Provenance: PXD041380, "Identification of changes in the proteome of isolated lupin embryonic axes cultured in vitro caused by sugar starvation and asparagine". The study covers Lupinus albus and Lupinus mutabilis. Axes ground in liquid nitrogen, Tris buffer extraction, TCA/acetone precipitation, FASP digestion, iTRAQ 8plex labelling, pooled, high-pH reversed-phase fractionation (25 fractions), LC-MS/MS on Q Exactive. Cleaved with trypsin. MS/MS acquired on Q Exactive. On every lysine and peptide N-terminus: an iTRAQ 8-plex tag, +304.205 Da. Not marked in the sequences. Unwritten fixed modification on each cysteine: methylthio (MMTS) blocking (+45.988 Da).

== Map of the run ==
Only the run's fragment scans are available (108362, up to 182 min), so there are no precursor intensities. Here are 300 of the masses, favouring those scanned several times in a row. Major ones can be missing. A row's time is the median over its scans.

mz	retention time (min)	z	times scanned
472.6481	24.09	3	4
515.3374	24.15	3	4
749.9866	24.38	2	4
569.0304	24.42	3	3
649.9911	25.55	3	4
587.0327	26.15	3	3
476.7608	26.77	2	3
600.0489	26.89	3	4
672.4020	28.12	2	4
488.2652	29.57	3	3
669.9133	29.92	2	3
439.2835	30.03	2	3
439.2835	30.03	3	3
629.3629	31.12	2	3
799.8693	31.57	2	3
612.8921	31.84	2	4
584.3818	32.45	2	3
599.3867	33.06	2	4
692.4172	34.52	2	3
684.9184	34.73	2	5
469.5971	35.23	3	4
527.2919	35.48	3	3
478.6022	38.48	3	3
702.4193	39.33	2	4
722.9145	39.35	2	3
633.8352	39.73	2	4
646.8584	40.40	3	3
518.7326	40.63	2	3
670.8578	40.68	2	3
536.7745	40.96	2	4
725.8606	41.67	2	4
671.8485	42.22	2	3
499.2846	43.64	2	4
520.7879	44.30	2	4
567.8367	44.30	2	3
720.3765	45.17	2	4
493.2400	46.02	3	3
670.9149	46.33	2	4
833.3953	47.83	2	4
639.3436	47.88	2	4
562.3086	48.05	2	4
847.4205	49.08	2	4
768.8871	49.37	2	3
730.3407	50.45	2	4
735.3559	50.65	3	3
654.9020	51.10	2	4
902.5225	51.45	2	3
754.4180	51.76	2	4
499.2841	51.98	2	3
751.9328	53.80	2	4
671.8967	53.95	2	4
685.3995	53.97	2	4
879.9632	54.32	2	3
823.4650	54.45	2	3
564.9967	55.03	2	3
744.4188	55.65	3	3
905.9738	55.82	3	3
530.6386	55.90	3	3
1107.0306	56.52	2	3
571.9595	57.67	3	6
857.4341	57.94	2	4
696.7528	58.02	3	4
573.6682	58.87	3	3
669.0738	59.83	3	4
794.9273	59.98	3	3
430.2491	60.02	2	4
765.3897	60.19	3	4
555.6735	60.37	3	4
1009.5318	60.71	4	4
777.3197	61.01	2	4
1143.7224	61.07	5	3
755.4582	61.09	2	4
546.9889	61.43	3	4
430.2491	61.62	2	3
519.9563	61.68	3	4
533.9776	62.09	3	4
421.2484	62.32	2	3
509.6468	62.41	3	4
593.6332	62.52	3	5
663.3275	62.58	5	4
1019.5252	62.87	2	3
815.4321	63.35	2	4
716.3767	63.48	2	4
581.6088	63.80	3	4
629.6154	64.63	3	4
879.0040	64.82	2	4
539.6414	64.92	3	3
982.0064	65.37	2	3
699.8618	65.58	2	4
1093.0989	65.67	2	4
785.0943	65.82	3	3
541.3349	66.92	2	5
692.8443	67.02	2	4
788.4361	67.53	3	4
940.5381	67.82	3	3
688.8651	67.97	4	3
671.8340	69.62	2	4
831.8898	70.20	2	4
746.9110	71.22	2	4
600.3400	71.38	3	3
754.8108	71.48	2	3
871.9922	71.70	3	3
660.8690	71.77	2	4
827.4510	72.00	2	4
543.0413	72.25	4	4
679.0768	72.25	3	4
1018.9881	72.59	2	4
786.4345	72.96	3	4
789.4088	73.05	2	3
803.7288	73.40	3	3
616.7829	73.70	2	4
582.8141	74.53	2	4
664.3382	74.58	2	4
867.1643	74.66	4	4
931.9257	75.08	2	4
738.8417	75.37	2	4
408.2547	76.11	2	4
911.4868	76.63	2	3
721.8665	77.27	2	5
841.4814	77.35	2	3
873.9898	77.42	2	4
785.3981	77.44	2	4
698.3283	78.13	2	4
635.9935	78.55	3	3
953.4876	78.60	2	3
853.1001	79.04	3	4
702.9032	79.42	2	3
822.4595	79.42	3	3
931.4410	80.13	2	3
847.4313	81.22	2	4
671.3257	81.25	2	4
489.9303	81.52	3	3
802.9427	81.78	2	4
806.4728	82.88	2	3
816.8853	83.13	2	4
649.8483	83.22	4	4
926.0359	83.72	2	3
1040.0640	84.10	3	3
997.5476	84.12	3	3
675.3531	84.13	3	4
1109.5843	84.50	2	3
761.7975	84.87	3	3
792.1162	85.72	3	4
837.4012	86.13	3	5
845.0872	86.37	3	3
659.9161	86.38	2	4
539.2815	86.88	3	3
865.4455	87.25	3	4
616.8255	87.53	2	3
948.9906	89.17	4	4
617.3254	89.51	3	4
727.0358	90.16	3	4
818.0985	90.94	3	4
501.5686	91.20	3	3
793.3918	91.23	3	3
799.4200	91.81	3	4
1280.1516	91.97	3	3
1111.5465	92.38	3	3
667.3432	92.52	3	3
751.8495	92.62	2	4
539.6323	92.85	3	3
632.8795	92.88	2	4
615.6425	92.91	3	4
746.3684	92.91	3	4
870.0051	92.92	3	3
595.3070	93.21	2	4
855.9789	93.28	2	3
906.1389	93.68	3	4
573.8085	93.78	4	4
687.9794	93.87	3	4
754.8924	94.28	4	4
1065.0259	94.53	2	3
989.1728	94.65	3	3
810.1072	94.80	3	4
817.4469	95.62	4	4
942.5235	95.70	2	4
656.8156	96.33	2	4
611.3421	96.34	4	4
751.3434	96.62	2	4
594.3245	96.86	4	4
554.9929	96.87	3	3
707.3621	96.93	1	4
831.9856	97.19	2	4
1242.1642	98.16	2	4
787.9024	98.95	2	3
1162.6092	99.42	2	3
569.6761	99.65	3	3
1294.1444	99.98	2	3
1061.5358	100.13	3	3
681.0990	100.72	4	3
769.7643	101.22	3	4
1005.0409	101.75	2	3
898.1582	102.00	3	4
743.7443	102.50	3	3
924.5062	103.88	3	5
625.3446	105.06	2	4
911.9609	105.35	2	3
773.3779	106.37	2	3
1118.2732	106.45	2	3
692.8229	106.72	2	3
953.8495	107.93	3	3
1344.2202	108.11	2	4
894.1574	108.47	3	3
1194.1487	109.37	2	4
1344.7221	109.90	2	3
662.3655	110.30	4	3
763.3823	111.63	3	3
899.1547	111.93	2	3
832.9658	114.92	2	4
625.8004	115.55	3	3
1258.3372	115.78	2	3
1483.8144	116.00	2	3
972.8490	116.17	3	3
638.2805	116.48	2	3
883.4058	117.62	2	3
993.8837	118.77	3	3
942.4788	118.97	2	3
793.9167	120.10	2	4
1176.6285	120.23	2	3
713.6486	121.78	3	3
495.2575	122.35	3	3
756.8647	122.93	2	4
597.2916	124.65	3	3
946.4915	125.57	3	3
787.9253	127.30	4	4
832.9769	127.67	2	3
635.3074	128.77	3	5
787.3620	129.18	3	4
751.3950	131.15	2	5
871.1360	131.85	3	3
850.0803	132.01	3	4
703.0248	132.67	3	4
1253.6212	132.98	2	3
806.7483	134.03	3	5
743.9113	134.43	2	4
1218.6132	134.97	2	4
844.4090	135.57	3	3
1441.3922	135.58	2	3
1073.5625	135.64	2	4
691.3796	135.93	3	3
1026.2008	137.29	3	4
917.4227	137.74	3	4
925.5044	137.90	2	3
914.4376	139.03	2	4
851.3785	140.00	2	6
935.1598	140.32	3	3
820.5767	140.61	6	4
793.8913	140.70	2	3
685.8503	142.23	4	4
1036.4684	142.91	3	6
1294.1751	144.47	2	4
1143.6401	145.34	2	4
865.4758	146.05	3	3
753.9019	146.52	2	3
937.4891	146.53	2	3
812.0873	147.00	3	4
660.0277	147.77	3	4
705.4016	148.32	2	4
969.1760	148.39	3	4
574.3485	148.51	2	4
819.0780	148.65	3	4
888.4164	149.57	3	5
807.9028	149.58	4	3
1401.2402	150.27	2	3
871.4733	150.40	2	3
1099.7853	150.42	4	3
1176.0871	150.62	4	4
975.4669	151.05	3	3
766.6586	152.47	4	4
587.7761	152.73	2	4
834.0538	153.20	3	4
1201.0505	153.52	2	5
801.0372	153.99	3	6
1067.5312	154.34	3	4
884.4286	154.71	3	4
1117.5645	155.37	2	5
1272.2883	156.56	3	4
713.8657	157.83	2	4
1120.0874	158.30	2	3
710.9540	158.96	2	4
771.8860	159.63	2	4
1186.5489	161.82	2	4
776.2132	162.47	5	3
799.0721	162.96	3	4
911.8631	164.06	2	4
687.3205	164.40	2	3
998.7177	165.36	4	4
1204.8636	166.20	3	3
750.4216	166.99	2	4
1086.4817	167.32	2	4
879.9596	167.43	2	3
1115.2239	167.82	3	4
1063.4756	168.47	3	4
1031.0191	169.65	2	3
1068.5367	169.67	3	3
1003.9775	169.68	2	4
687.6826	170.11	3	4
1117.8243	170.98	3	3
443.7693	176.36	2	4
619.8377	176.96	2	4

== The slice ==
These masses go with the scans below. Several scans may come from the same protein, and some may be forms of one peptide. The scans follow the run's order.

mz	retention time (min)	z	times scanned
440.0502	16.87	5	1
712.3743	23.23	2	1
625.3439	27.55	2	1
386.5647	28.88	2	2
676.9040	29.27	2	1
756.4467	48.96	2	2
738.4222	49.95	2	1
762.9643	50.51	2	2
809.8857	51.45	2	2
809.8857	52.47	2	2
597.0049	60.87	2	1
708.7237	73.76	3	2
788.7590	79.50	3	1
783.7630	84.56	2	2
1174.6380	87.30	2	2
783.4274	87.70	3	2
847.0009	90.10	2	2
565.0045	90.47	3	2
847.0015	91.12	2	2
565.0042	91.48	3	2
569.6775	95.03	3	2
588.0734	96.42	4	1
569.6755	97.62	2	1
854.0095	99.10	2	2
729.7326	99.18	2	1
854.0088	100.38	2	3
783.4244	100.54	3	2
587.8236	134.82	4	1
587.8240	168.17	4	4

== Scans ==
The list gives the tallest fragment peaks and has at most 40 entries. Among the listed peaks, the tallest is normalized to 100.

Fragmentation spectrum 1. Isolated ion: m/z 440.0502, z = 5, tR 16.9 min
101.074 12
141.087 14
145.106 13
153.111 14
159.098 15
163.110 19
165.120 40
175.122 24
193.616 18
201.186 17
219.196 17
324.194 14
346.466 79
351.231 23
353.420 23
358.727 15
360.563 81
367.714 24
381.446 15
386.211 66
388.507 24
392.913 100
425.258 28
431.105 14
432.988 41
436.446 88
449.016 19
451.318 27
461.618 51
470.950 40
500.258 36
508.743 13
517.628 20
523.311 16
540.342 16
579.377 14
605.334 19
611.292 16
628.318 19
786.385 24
Peptide call: RGEKPPHGTQNPNR (almost certain, 99%)
Protein: Putative oxidoreductase (Lalb_Chr22g0350801, A0A6A4NB34, Lupinus albus)
Ion assignments:
* 175.122 = y1
* 386.211 = y3
* 500.258 = y4
* 628.318 = y5
* 786.385 = y7
* 324.194 = b3(2+)
* 540.342 = b4(2+)
* 360.563 = b4(3+)
* 392.913 = b5(3+)
* 425.258 = b6(3+)
* 470.950 = b7(3+)
* 611.292 = y5-NH3
* 436.446 = precursor-H2O(5+)

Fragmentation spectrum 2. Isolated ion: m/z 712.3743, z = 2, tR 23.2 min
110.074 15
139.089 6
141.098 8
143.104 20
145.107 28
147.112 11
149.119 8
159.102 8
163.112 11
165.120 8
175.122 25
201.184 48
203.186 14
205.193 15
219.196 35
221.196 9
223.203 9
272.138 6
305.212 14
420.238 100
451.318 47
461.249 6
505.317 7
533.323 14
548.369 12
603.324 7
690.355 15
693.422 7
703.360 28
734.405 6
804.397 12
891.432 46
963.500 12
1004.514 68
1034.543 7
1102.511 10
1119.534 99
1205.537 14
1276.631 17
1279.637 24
Peptide call: DISNSAAATNR (almost certain, 99%)
Protein: Putative 12-oxophytodienoate reductase (Lalb_Chr03g0033671, A0A6A4QR95, Lupinus albus)
Ion assignments:
* 175.122 = y1
* 461.249 = y4
* 603.324 = y6
* 690.355 = y7
* 804.397 = y8
* 891.432 = y9
* 1004.514 = y10
* 420.238 = b1
* 533.323 = b2
* 734.405 = b4
* 963.500 = b7
* 1034.543 = b8
* 272.138 = y2-NH3
* 703.360 = precursor-H2O(2+)
* 305.212 = cleaved tag

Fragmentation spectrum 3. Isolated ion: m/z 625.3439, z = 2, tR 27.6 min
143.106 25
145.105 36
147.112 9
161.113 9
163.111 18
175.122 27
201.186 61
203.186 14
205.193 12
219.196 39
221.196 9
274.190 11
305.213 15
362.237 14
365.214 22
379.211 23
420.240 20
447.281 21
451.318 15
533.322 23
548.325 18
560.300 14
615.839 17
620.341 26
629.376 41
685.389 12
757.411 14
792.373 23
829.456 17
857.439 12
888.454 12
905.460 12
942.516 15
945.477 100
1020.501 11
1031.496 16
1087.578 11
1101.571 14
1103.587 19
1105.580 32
Peptide call: GSGDGNIIGR (more likely than not, 80%)
Protein: Xyloglucan endotransglucosylase/hydrolase (Lalb_Chr01g0004561, A0A6A5PMM9, Lupinus albus), if the peptide is right
Ion assignments:
* 175.122 = y1
* 629.376 = y6
* 888.454 = y9
* 362.237 = b1
* 792.373 = b6
* 905.460 = b7
* 305.213 = cleaved tag

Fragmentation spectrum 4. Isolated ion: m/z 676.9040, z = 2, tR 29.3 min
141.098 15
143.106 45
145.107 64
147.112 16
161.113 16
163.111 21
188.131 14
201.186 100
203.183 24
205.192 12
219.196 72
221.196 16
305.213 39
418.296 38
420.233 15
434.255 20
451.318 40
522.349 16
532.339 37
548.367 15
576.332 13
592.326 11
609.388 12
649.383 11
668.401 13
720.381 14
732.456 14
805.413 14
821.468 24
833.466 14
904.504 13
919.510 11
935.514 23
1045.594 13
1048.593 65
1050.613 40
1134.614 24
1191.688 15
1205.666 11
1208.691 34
Peptide call: INPDSAK (almost certain, 98%)
Protein: Putative hsp70-interacting protein (Lalb_Chr05g0225481, A0A6A5MIX8, Lupinus albus)
Ion assignments:
* 451.318 = y1
* 609.388 = y3
* 821.468 = y5
* 935.514 = y6
* 418.296 = b1
* 532.339 = b2
* 305.213 = cleaved tag

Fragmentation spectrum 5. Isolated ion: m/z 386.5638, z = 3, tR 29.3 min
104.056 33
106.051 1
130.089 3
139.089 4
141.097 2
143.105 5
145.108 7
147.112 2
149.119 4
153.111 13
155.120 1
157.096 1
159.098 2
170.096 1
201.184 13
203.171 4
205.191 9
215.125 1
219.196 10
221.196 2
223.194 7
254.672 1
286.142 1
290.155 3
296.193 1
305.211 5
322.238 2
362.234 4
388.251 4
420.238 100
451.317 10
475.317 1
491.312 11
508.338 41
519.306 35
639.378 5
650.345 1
Peptide call: GSGGSGK (less likely, 30%)
Protein: Putative thylakoid soluble phosphoprotein TSP9 (Lalb_Chr10g0103291, A0A6A4PXI5, Lupinus albus), if the peptide is right
Ion assignments:
* 451.317 = y1
* 508.338 = y2
* 254.672 = y2(2+)
* 362.234 = b1
* 650.345 = b5
* 491.312 = y2-NH3
* 305.211 = cleaved tag

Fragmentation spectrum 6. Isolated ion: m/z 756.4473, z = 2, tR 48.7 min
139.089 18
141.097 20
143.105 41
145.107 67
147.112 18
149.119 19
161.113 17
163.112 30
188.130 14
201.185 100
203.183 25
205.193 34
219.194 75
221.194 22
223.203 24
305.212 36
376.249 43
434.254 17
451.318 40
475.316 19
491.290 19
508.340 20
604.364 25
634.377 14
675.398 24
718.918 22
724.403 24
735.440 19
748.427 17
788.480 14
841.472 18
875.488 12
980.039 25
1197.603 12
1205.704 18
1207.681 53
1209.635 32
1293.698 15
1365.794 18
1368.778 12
Peptide call: AVEAISEGK (almost certain, 99%)
Protein: Putative hsp70-interacting protein (Lalb_Chr05g0225481, A0A6A5MIX8, Lupinus albus)
Ion assignments:
* 451.318 = y1
* 508.340 = y2
* 376.249 = b1
* 475.316 = b2
* 604.364 = b3
* 675.398 = b4
* 788.480 = b5
* 305.212 = cleaved tag

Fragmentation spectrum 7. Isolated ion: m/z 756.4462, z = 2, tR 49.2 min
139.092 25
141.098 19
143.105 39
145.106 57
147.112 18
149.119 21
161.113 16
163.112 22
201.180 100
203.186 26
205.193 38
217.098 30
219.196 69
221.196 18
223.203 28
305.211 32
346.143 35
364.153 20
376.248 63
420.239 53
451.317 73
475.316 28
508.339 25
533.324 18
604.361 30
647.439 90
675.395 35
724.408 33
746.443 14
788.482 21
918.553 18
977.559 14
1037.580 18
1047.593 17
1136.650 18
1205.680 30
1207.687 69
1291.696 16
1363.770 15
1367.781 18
The same precursor as scan 6. The peaks in common include scan 6's b1, b2, b3, b4, b5, y1 and y2.
Peptide call: AVEAISEGK (almost certain, 99%)
Protein: Putative hsp70-interacting protein (Lalb_Chr05g0225481, A0A6A5MIX8, Lupinus albus)
Ion assignments:
* 451.317 = y1
* 508.339 = y2
* 724.408 = y4
* 1037.580 = y7
* 1136.650 = y8
* 376.248 = b1
* 475.316 = b2
* 604.361 = b3
* 675.395 = b4
* 788.482 = b5
* 305.211 = cleaved tag

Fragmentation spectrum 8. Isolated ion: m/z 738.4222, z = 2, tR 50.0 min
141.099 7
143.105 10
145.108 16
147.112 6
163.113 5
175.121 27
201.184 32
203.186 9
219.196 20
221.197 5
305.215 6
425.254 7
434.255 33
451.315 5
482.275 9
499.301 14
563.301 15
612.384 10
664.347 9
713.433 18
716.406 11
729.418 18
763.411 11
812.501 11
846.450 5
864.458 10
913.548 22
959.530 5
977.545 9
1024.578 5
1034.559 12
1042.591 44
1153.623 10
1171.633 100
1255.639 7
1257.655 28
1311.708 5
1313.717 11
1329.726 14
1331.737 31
Peptide call: EETVTLGPAVR (almost certain, 99%)
Protein: 40S ribosomal protein S14 (Lalb_Chr07g0188581, A0A6A5N1C4, Lupinus albus)
Ion assignments:
* 175.121 = y1
* 499.301 = y5
* 612.384 = y6
* 713.433 = y7
* 812.501 = y8
* 913.548 = y9
* 1042.591 = y10
* 434.255 = b1
* 563.301 = b2
* 664.347 = b3
* 763.411 = b4
* 864.458 = b5
* 977.545 = b6
* 1034.559 = b7
* 425.254 = y4-NH3
* 482.275 = y5-NH3
* 1024.578 = y10-H2O
* 846.450 = b5-H2O
* 959.530 = b6-H2O
* 729.418 = precursor-H2O(2+)
* 305.215 = cleaved tag

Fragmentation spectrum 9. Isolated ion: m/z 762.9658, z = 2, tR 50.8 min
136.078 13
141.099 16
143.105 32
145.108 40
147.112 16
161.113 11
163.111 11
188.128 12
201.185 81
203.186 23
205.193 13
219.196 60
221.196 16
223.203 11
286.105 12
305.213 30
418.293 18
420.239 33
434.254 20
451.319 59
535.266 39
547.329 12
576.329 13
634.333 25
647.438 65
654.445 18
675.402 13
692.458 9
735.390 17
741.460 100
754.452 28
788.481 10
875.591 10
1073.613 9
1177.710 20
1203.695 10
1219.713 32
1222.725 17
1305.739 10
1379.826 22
Peptide call: DGVVLGVEK via the M+1 peak (about even, 50%); else DGVVLVGEK via the M+1 peak (less likely, 30%)
Another sequence also explains some of the peaks.
Protein: Proteasome subunit alpha type (Lalb_Chr21g0317431, A0A6A4NLK8, Lupinus albus), if the peptide is right
Ion assignments (top candidate):
* 451.319 = y1
* 420.239 = b1
* 576.329 = b3
* 675.402 = b4
* 788.481 = b5
* 1073.613 = b8
* 305.213 = cleaved tag

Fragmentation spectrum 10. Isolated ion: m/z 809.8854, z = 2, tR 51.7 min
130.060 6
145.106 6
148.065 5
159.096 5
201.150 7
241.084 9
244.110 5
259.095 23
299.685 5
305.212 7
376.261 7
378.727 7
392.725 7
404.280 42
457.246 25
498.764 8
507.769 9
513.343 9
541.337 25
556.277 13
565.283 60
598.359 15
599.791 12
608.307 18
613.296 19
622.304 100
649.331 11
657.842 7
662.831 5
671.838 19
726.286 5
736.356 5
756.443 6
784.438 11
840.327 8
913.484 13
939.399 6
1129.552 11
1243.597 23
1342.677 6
Peptide call: VHGWETDNVEE (almost certain, 99%)
Protein: Adenosine kinase (Lalb_Chr21g0314931, A0A6A4NDE3, Lupinus albus)
Ion assignments:
* 404.280 = b1
* 541.337 = b2
* 598.359 = b3
* 784.438 = b4
* 913.484 = b5
* 457.246 = b5(2+)
* 507.769 = b6(2+)
* 1129.552 = b7
* 565.283 = b7(2+)
* 1243.597 = b8
* 622.304 = b8(2+)
* 1342.677 = b9
* 671.838 = b9(2+)
* 736.356 = b10(2+)
* 259.095 = y2-H2O
* 498.764 = b6-H2O(2+)
* 556.277 = b7-H2O(2+)
* 613.296 = b8-H2O(2+)
* 662.831 = b9-H2O(2+)
* 513.343 = a2
* 756.443 = a4
* 305.212 = cleaved tag

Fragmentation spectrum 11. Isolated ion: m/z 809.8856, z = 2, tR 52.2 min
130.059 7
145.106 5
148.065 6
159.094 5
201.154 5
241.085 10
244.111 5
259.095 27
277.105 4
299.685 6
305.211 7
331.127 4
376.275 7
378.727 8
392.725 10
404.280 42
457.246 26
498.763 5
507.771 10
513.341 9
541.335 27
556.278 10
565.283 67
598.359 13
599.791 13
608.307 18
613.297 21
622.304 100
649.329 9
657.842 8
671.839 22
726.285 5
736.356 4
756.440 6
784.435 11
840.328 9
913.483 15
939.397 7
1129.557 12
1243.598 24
The same precursor as scan 10. Shared peaks include scan 10's b5(2+), b6(2+), b7, b7(2+), b8, b8(2+), b9(2+) and b10(2+).
Peptide call: VHGWETDNVEE (almost certain, 99%)
Protein: Adenosine kinase (Lalb_Chr21g0314931, A0A6A4NDE3, Lupinus albus)
Ion assignments:
* 277.105 = y2
* 404.280 = b1
* 541.335 = b2
* 598.359 = b3
* 784.435 = b4
* 913.483 = b5
* 457.246 = b5(2+)
* 507.771 = b6(2+)
* 1129.557 = b7
* 565.283 = b7(2+)
* 1243.598 = b8
* 622.304 = b8(2+)
* 671.839 = b9(2+)
* 736.356 = b10(2+)
* 259.095 = y2-H2O
* 498.763 = b6-H2O(2+)
* 556.278 = b7-H2O(2+)
* 613.297 = b8-H2O(2+)
* 513.341 = a2
* 756.440 = a4
* 331.127 = int. TDN
* 159.094 = immonium W
* 305.211 = cleaved tag

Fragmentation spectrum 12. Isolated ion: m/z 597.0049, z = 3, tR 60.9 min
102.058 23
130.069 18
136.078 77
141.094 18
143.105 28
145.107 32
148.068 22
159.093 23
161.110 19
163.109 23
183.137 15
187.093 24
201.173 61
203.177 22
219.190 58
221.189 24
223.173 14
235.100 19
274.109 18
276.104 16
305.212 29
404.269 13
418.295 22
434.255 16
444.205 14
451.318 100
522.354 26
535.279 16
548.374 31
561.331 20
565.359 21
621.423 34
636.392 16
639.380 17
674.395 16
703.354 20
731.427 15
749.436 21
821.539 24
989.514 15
Peptide call: LIADGEASYNK (more likely than not, 65%)
Protein: NADH dehydrogenase [ubiquinone] 1 beta subcomplex subunit 9 (Lalb_Chr11g0061301, A0A6A4PPK7, Lupinus albus), if the peptide is right
Ion assignments:
* 451.318 = y1
* 565.359 = y2
* 418.295 = b1
* 136.078 = immonium Y
* 305.212 = cleaved tag

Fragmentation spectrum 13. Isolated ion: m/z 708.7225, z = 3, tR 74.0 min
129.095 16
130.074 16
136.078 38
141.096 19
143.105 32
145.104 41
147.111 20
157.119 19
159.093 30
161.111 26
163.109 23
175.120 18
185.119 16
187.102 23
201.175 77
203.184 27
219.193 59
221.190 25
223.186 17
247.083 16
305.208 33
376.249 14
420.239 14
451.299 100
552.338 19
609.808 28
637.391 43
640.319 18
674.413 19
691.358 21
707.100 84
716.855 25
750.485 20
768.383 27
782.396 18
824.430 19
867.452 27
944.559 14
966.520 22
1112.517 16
Peptide call: GYDQVVHDVDLQK (about even, 55%)
Protein: 1-deoxy-D-xylulose-5-phosphate synthase (Lalb_Chr22g0349481, A0A6A4MYJ2, Lupinus albus), if the peptide is right
Ion assignments:
* 640.319 = b3
* 768.383 = b4
* 867.452 = b5
* 966.520 = b6
* 609.808 = b8(2+)
* 716.855 = b10(2+)
* 136.078 = immonium Y

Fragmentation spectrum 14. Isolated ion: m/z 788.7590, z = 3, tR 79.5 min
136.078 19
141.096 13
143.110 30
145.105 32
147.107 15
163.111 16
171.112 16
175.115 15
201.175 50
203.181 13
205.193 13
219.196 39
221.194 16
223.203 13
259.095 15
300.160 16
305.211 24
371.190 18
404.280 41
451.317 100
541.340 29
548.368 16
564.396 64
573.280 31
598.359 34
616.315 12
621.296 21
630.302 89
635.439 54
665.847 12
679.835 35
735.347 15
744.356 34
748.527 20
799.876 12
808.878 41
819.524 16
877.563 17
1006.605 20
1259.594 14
Peptide call: VHGW[Oxidation]ETDNVEEIALK (less likely, 35%); else VHGW[Oxidation]ETDNVEEIAIK (less likely, 35%)
These differ only by I and L, which have the same mass.
Protein: Adenosine kinase (Lalb_Chr21g0314931, A0A6A4NDE3, Lupinus albus), if the peptide is right
Ion assignments (top candidate):
* 451.317 = y1
* 564.396 = y2
* 635.439 = y3
* 748.527 = y4
* 877.563 = y5
* 1006.605 = y6
* 404.280 = b1
* 541.340 = b2
* 598.359 = b3
* 573.280 = b7(2+)
* 1259.594 = b8
* 630.302 = b8(2+)
* 679.835 = b9(2+)
* 744.356 = b10(2+)
* 808.878 = b11(2+)
* 621.296 = b8-H2O(2+)
* 735.347 = b10-H2O(2+)
* 799.876 = b11-H2O(2+)
* 305.211 = cleaved tag

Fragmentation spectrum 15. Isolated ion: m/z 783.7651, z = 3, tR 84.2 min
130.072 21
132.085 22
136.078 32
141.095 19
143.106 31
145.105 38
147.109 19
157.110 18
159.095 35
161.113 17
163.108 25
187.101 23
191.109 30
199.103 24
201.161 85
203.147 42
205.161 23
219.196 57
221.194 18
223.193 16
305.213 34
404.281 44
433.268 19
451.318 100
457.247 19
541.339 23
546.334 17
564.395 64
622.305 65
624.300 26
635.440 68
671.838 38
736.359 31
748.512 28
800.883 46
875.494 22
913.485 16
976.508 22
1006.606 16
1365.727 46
Peptide call: VHGWETDNVEEIAIK via the M+1 peak (highly likely, 90%)
Protein: Adenosine kinase (Lalb_Chr21g0314931, A0A6A4NDE3, Lupinus albus)
Ion assignments:
* 451.318 = y1
* 635.440 = y3
* 1006.606 = y6
* 404.281 = b1
* 541.339 = b2
* 913.485 = b5
* 457.247 = b5(2+)
* 622.305 = b8(2+)
* 671.838 = b9(2+)
* 736.359 = b10(2+)
* 800.883 = b11(2+)
* 305.213 = cleaved tag

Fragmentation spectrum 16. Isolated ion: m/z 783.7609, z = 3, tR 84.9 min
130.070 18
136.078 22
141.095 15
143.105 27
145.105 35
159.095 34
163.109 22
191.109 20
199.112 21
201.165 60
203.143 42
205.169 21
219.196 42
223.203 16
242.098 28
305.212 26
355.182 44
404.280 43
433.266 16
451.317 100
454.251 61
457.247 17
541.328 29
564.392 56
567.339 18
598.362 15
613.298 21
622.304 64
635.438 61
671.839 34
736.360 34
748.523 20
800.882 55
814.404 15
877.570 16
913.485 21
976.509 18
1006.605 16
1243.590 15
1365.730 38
Peptide call: VHGWETDNVEEIAIK via the M+1 peak (highly likely, 90%)
Protein: Adenosine kinase (Lalb_Chr21g0314931, A0A6A4NDE3, Lupinus albus)
Ion assignments:
* 451.317 = y1
* 635.438 = y3
* 748.523 = y4
* 877.570 = y5
* 1006.605 = y6
* 404.280 = b1
* 598.362 = b3
* 913.485 = b5
* 457.247 = b5(2+)
* 1243.590 = b8
* 622.304 = b8(2+)
* 671.839 = b9(2+)
* 736.360 = b10(2+)
* 800.882 = b11(2+)
* 613.298 = b8-H2O(2+)
* 159.095 = immonium W
* 305.212 = cleaved tag

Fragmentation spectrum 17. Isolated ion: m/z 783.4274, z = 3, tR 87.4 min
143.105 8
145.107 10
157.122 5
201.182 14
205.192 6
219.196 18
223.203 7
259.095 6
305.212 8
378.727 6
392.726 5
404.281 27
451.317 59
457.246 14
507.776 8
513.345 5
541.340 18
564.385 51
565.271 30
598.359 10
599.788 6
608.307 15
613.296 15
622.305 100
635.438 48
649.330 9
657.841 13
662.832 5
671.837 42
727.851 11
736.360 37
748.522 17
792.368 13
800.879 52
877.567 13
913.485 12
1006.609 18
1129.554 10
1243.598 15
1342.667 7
Compared with scan 11, this peptide measures about 729.50 Da heavier. Recurring here: scan 11's b3, b5, b5(2+), b7, b8, b8(2+), b9(2+) and b10(2+). Shifted by that mass: that scan's y2 to 1006.609 (y6 here).
Peptide call: VHGWETDNVEEIAIK (highly likely, 90%); else VHGWETDNVEEIALK (less likely, 10%)
These differ only by I and L, which have the same mass.
Protein: Adenosine kinase (Lalb_Chr21g0314931, A0A6A4NDE3, Lupinus albus)
Ion assignments (top candidate):
* 451.317 = y1
* 635.438 = y3
* 748.522 = y4
* 877.567 = y5
* 1006.609 = y6
* 404.281 = b1
* 541.340 = b2
* 598.359 = b3
* 392.726 = b4(2+)
* 913.485 = b5
* 457.246 = b5(2+)
* 1129.554 = b7
* 1243.598 = b8
* 622.305 = b8(2+)
* 1342.667 = b9
* 671.837 = b9(2+)
* 736.360 = b10(2+)
* 800.879 = b11(2+)
* 613.296 = b8-H2O(2+)
* 662.832 = b9-H2O(2+)
* 727.851 = b10-NH3(2+)
* 792.368 = b11-NH3(2+)
* 513.345 = a2
* 305.212 = cleaved tag

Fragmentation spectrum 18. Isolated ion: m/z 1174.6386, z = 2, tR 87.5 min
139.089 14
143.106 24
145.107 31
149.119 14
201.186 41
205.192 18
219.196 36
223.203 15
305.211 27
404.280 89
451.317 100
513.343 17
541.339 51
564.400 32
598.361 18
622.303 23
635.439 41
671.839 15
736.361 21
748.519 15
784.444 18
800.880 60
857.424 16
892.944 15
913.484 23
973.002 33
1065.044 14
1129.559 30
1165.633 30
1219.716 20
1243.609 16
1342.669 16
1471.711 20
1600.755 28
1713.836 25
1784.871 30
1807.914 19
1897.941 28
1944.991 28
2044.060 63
The same neutral mass as scan 17, at another charge and at about the same time. Shared peaks include scan 17's b8(2+), b9, b9(2+), b10(2+), b11(2+), y1, y3 and y4.
Peptide call: VHGWETDNVEEIAIK (highly likely, 90%); else VHGWETDNVEEIALK (less likely, 10%)
These differ only by I and L, which have the same mass.
Protein: Adenosine kinase (Lalb_Chr21g0314931, A0A6A4NDE3, Lupinus albus)
Ion assignments (top candidate):
* 451.317 = y1
* 564.400 = y2
* 635.439 = y3
* 748.519 = y4
* 1219.716 = y8
* 1944.991 = y14
* 973.002 = y14(2+)
* 404.280 = b1
* 541.339 = b2
* 598.361 = b3
* 784.444 = b4
* 913.484 = b5
* 1129.559 = b7
* 1243.609 = b8
* 622.303 = b8(2+)
* 1342.669 = b9
* 671.839 = b9(2+)
* 1471.711 = b10
* 736.361 = b10(2+)
* 1600.755 = b11
* 800.880 = b11(2+)
* 1713.836 = b12
* 857.424 = b12(2+)
* 1784.871 = b13
* 892.944 = b13(2+)
* 1897.941 = b14
* 513.343 = a2
* 1165.633 = precursor-H2O(2+)
* 305.211 = cleaved tag

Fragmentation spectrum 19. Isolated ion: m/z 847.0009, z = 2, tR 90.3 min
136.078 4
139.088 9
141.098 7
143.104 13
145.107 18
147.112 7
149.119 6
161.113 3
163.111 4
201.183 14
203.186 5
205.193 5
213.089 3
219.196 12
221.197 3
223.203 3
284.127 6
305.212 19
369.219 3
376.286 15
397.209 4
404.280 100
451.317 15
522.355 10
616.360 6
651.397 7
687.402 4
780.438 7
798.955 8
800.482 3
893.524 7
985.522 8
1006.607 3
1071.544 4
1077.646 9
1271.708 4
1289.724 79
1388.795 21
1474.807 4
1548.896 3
Peptide call: VPDALLEEAK (almost certain, 99%)
Protein: Proteasome subunit alpha type (Lalb_Chr21g0317431, A0A6A4NLK8, Lupinus albus)
Ion assignments:
* 451.317 = y1
* 522.355 = y2
* 651.397 = y3
* 780.438 = y4
* 893.524 = y5
* 1006.607 = y6
* 1077.646 = y7
* 1289.724 = y9
* 404.280 = b1
* 616.360 = b3
* 687.402 = b4
* 800.482 = b5
* 1271.708 = y9-H2O
* 376.286 = a1
* 397.209 = int. PDAL
* 305.212 = cleaved tag

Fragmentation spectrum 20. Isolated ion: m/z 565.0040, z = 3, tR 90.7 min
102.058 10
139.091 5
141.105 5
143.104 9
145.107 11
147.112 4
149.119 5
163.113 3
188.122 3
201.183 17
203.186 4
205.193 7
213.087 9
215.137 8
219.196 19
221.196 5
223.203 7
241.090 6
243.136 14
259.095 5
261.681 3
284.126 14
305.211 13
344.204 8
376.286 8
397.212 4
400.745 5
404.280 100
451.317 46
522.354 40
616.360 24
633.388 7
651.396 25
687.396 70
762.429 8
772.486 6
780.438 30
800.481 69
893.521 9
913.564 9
The same neutral mass as scan 19, in a different charge state and at about the same time. Recurring here: scan 19's b3, b4, b5, y1, y2, y3, y4 and y5.
Peptide call: VPDALLEEAK (almost certain, 99%)
Protein: Proteasome subunit alpha type (Lalb_Chr21g0317431, A0A6A4NLK8, Lupinus albus)
Ion assignments:
* 451.317 = y1
* 522.354 = y2
* 261.681 = y2(2+)
* 651.396 = y3
* 780.438 = y4
* 893.521 = y5
* 404.280 = b1
* 616.360 = b3
* 687.396 = b4
* 800.481 = b5
* 913.564 = b6
* 633.388 = y3-H2O
* 762.429 = y4-H2O
* 376.286 = a1
* 772.486 = a5
* 213.087 = int. PD
* 284.126 = int. PDA
* 305.211 = cleaved tag

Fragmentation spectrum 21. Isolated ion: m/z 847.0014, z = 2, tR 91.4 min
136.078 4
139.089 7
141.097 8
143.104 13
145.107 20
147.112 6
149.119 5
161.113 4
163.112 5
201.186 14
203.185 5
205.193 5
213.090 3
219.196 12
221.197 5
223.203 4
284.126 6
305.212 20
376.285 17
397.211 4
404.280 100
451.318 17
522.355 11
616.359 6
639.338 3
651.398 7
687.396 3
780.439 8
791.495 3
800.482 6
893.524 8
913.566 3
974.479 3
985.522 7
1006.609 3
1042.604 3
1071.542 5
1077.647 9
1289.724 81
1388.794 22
Same precursor as scan 19. The peaks in common include that scan's y1, y2, y3, y4, y5, y6, y7 and y9.
Peptide call: VPDALLEEAK (almost certain, 99%)
Protein: Proteasome subunit alpha type (Lalb_Chr21g0317431, A0A6A4NLK8, Lupinus albus)
Ion assignments:
* 451.318 = y1
* 522.355 = y2
* 651.398 = y3
* 780.439 = y4
* 893.524 = y5
* 1006.609 = y6
* 1077.647 = y7
* 1289.724 = y9
* 404.280 = b1
* 616.359 = b3
* 687.396 = b4
* 800.482 = b5
* 913.566 = b6
* 1042.604 = b7
* 376.285 = a1
* 284.126 = int. PDA
* 397.211 = int. PDAL
* 639.338 = int. PDALLE
* 305.212 = cleaved tag

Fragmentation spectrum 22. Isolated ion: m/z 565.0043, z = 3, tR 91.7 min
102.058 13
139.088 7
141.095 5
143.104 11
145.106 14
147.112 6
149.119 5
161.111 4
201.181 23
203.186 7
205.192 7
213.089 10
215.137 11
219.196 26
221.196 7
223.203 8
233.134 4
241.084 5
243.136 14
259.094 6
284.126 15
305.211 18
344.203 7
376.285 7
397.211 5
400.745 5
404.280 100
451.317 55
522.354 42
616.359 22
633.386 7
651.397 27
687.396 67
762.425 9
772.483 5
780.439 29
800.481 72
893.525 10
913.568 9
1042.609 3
The same precursor as scan 20. The peaks in common include that scan's b4, b5, b6, y1, y2, y3, y4 and y5.
Peptide call: VPDALLEEAK (almost certain, 99%)
Protein: Proteasome subunit alpha type (Lalb_Chr21g0317431, A0A6A4NLK8, Lupinus albus)
Ion assignments:
* 451.317 = y1
* 522.354 = y2
* 651.397 = y3
* 780.439 = y4
* 893.525 = y5
* 404.280 = b1
* 616.359 = b3
* 687.396 = b4
* 800.481 = b5
* 913.568 = b6
* 1042.609 = b7
* 633.386 = y3-H2O
* 762.425 = y4-H2O
* 376.285 = a1
* 772.483 = a5
* 259.094 = int. EE
* 284.126 = int. PDA
* 397.211 = int. PDAL
* 305.211 = cleaved tag

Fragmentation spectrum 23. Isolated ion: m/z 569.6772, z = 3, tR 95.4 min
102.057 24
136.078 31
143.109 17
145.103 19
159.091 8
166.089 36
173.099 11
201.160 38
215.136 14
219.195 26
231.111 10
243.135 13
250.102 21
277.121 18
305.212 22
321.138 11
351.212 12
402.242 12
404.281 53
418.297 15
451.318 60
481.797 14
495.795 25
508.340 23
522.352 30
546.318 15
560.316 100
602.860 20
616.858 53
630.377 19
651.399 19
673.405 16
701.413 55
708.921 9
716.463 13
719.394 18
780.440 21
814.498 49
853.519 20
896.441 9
Peptide call: no peptide assigned

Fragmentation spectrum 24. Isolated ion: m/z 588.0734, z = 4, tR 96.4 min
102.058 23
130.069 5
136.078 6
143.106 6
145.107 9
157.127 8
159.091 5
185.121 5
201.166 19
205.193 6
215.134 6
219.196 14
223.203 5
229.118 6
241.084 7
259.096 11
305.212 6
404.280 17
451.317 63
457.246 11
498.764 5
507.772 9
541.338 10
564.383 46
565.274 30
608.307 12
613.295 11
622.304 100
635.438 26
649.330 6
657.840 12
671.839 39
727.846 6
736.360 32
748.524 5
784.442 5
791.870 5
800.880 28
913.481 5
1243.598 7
Peptide call: VHGWETDNVEEIAIK via the M+1 peak (highly likely, 90%)
Protein: Adenosine kinase (Lalb_Chr21g0314931, A0A6A4NDE3, Lupinus albus)
Ion assignments:
* 451.317 = y1
* 635.438 = y3
* 748.524 = y4
* 404.280 = b1
* 541.338 = b2
* 784.442 = b4
* 913.481 = b5
* 457.246 = b5(2+)
* 507.772 = b6(2+)
* 1243.598 = b8
* 622.304 = b8(2+)
* 671.839 = b9(2+)
* 736.360 = b10(2+)
* 800.880 = b11(2+)
* 498.764 = b6-H2O(2+)
* 613.295 = b8-H2O(2+)
* 727.846 = b10-NH3(2+)
* 791.870 = b11-H2O(2+)
* 229.118 = int. VE
* 159.091 = immonium W
* 305.212 = cleaved tag

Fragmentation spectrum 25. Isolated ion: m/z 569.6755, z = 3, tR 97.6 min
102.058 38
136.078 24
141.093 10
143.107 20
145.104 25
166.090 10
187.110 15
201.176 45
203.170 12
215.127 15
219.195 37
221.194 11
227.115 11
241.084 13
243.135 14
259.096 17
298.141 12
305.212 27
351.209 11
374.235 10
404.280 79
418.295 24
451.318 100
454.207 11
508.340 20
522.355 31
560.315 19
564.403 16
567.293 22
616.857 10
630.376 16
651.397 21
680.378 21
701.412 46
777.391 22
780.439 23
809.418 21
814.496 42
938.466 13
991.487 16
Peptide call: no reliable match

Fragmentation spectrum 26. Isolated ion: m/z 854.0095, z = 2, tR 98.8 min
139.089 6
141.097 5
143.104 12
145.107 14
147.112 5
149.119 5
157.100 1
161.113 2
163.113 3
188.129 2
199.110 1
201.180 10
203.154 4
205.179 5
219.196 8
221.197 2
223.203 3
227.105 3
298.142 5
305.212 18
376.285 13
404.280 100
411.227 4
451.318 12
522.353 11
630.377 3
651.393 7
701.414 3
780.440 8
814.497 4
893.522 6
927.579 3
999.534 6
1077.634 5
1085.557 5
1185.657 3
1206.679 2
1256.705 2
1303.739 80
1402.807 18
Peptide call: unknown

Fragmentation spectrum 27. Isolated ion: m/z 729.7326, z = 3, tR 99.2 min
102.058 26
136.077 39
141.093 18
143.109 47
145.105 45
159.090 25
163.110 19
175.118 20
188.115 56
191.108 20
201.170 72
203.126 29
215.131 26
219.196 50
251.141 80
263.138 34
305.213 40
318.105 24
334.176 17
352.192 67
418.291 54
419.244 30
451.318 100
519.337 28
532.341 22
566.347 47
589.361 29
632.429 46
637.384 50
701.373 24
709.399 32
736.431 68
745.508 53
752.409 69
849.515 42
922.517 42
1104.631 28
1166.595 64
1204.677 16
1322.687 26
Peptide call: no reliable match

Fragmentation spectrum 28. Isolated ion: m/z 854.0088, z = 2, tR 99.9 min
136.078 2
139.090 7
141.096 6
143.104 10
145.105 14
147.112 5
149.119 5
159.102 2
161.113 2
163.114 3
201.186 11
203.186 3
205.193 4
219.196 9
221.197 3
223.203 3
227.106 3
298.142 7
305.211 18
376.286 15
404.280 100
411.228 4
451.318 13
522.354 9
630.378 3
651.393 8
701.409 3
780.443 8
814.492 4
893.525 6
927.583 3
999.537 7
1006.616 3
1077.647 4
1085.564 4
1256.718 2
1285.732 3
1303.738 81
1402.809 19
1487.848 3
Peptide call: no confident match

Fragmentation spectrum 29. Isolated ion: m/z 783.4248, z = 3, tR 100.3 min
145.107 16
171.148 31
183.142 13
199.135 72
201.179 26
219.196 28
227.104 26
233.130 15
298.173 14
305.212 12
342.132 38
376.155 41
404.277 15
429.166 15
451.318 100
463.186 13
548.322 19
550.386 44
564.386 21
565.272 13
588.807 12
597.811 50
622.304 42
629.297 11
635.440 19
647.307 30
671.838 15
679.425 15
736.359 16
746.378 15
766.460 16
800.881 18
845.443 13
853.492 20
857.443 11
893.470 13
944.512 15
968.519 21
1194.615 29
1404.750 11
Same precursor as scan 17, but 13 min later. Shared peaks include that scan's b1, b8(2+), b9(2+), b10(2+), b11(2+), y1 and y3.
Peptide call: VHGWETDNVEEIAIK (highly likely, 90%); else VHGWETDNVEEIALK (less likely, 10%)
These differ only by I and L, which have the same mass.
Protein: Adenosine kinase (Lalb_Chr21g0314931, A0A6A4NDE3, Lupinus albus)
Ion assignments (top candidate):
* 451.318 = y1
* 635.440 = y3
* 404.277 = b1
* 622.304 = b8(2+)
* 671.838 = b9(2+)
* 736.359 = b10(2+)
* 800.881 = b11(2+)
* 305.212 = cleaved tag

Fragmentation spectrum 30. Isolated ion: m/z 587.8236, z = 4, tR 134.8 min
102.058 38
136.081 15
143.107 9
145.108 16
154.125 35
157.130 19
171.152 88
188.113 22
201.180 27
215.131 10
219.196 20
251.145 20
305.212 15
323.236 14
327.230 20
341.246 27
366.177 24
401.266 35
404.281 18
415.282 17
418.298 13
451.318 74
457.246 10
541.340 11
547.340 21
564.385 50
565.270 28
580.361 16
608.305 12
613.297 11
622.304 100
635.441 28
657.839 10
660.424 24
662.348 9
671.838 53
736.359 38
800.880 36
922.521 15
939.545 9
Same neutral mass as scan 18, in a different charge state, but 47 min later. The peaks in common include scan 18's b1, b2, b8(2+), b9(2+), b10(2+), b11(2+), y1 and y3.
Peptide call: VHGWETDNVEEIAIK (highly likely, 90%); else VHGWETDNVEEIALK (less likely, 10%)
These differ only by I and L, which have the same mass.
Protein: Adenosine kinase (Lalb_Chr21g0314931, A0A6A4NDE3, Lupinus albus)
Ion assignments (top candidate):
* 451.318 = y1
* 635.441 = y3
* 404.281 = b1
* 541.340 = b2
* 457.246 = b5(2+)
* 622.304 = b8(2+)
* 671.838 = b9(2+)
* 736.359 = b10(2+)
* 800.880 = b11(2+)
* 613.297 = b8-H2O(2+)
* 305.212 = cleaved tag

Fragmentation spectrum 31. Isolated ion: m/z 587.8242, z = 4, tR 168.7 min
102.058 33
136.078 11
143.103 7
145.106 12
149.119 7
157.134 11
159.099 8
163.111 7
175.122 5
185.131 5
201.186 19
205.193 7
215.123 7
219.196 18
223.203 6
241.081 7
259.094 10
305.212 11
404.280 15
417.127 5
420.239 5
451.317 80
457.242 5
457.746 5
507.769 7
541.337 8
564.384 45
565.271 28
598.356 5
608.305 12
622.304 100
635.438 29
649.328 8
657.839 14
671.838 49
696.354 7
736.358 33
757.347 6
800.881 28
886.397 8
Same precursor as scan 30, but 34 min later. Shared peaks include that scan's b2, b5(2+), b8(2+), b9(2+), b10(2+), b11(2+), y1 and y3.
Peptide call: VHGWETDNVEEIAIK (highly likely, 90%); else VHGWETDNVEEIALK (less likely, 10%)
These differ only by I and L, which have the same mass.
Protein: Adenosine kinase (Lalb_Chr21g0314931, A0A6A4NDE3, Lupinus albus)
Ion assignments (top candidate):
* 451.317 = y1
* 635.438 = y3
* 404.280 = b1
* 541.337 = b2
* 598.356 = b3
* 457.242 = b5(2+)
* 507.769 = b6(2+)
* 622.304 = b8(2+)
* 671.838 = b9(2+)
* 736.358 = b10(2+)
* 800.881 = b11(2+)
* 241.081 = int. EE-H2O
* 259.094 = int. EE
* 305.212 = cleaved tag
* 457.746 = b5(2+) isotope

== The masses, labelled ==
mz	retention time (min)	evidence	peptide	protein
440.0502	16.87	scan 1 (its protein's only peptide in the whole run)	RGEKPPHGTQNPNR	Putative oxidoreductase (A0A6A4NB34) (rests on one peptide)
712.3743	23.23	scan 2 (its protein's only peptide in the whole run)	DISNSAAATNR	Putative 12-oxophytodienoate reductase (A0A6A4QR95) (rests on one peptide)
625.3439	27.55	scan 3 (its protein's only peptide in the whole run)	GSGDGNIIGR (uncertain)	Xyloglucan endotransglucosylase/hydrolase (A0A6A5PMM9), if the peptide is right (rests on one peptide)
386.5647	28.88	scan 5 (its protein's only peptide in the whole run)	GSGGSGK (only a guess)	Putative thylakoid soluble phosphoprotein TSP9 (A0A6A4PXI5), if the peptide is right (rests on one peptide)
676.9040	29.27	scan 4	INPDSAK	Putative hsp70-interacting protein (A0A6A5MIX8)
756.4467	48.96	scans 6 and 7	AVEAISEGK	Putative hsp70-interacting protein (A0A6A5MIX8)
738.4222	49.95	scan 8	EETVTLGPAVR	40S ribosomal protein S14 (A0A6A5N1C4)
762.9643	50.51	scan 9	DGVVLGVEK via the M+1 peak (only a guess)	Proteasome subunit alpha type (A0A6A4NLK8), if the peptide is right
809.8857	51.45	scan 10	VHGWETDNVEE	Adenosine kinase (A0A6A4NDE3)
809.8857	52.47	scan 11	VHGWETDNVEE	Adenosine kinase (A0A6A4NDE3)
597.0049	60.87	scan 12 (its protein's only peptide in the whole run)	LIADGEASYNK (uncertain)	NADH dehydrogenase [ubiquinone] 1 beta subcomplex subunit 9 (A0A6A4PPK7), if the peptide is right (rests on one peptide)
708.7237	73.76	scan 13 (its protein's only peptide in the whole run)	GYDQVVHDVDLQK (uncertain)	1-deoxy-D-xylulose-5-phosphate synthase (A0A6A4MYJ2), if the peptide is right (rests on one peptide)
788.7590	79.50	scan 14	VHGW[Oxidation]ETDNVEEIALK (only a guess)	Adenosine kinase (A0A6A4NDE3), if the peptide is right
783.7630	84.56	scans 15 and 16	VHGWETDNVEEIAIK via the M+1 peak	Adenosine kinase (A0A6A4NDE3)
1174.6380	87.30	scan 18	VHGWETDNVEEIAIK	Adenosine kinase (A0A6A4NDE3)
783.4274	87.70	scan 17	VHGWETDNVEEIAIK	Adenosine kinase (A0A6A4NDE3)
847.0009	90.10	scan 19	VPDALLEEAK	Proteasome subunit alpha type (A0A6A4NLK8)
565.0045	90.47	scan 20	VPDALLEEAK	Proteasome subunit alpha type (A0A6A4NLK8)
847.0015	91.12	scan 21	VPDALLEEAK	Proteasome subunit alpha type (A0A6A4NLK8)
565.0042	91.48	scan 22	VPDALLEEAK	Proteasome subunit alpha type (A0A6A4NLK8)
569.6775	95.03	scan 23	unassigned	-
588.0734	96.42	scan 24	VHGWETDNVEEIAIK via the M+1 peak	Adenosine kinase (A0A6A4NDE3)
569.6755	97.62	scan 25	unassigned	-
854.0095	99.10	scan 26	unassigned	-
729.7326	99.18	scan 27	unassigned	-
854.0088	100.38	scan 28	unassigned	-
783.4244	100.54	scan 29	VHGWETDNVEEIAIK	Adenosine kinase (A0A6A4NDE3)
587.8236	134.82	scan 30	VHGWETDNVEEIAIK	Adenosine kinase (A0A6A4NDE3)
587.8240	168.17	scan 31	VHGWETDNVEEIAIK	Adenosine kinase (A0A6A4NDE3)

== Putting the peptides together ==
- Scans 4, 6 and 7: 2 peptides of Putative hsp70-interacting protein (Lalb_Chr05g0225481, A0A6A5MIX8, Lupinus albus). These scans cover residues 122-130 and 178-184 of its 414 residues.
- Scans 10, 11, 15, 16, 17, 18, 24, 29, 30 and 31: 2 peptides of Adenosine kinase (Lalb_Chr21g0314931, A0A6A4NDE3, Lupinus albus). These scans cover residues 229-243 of its 341 residues. Scan 14 may belong here too.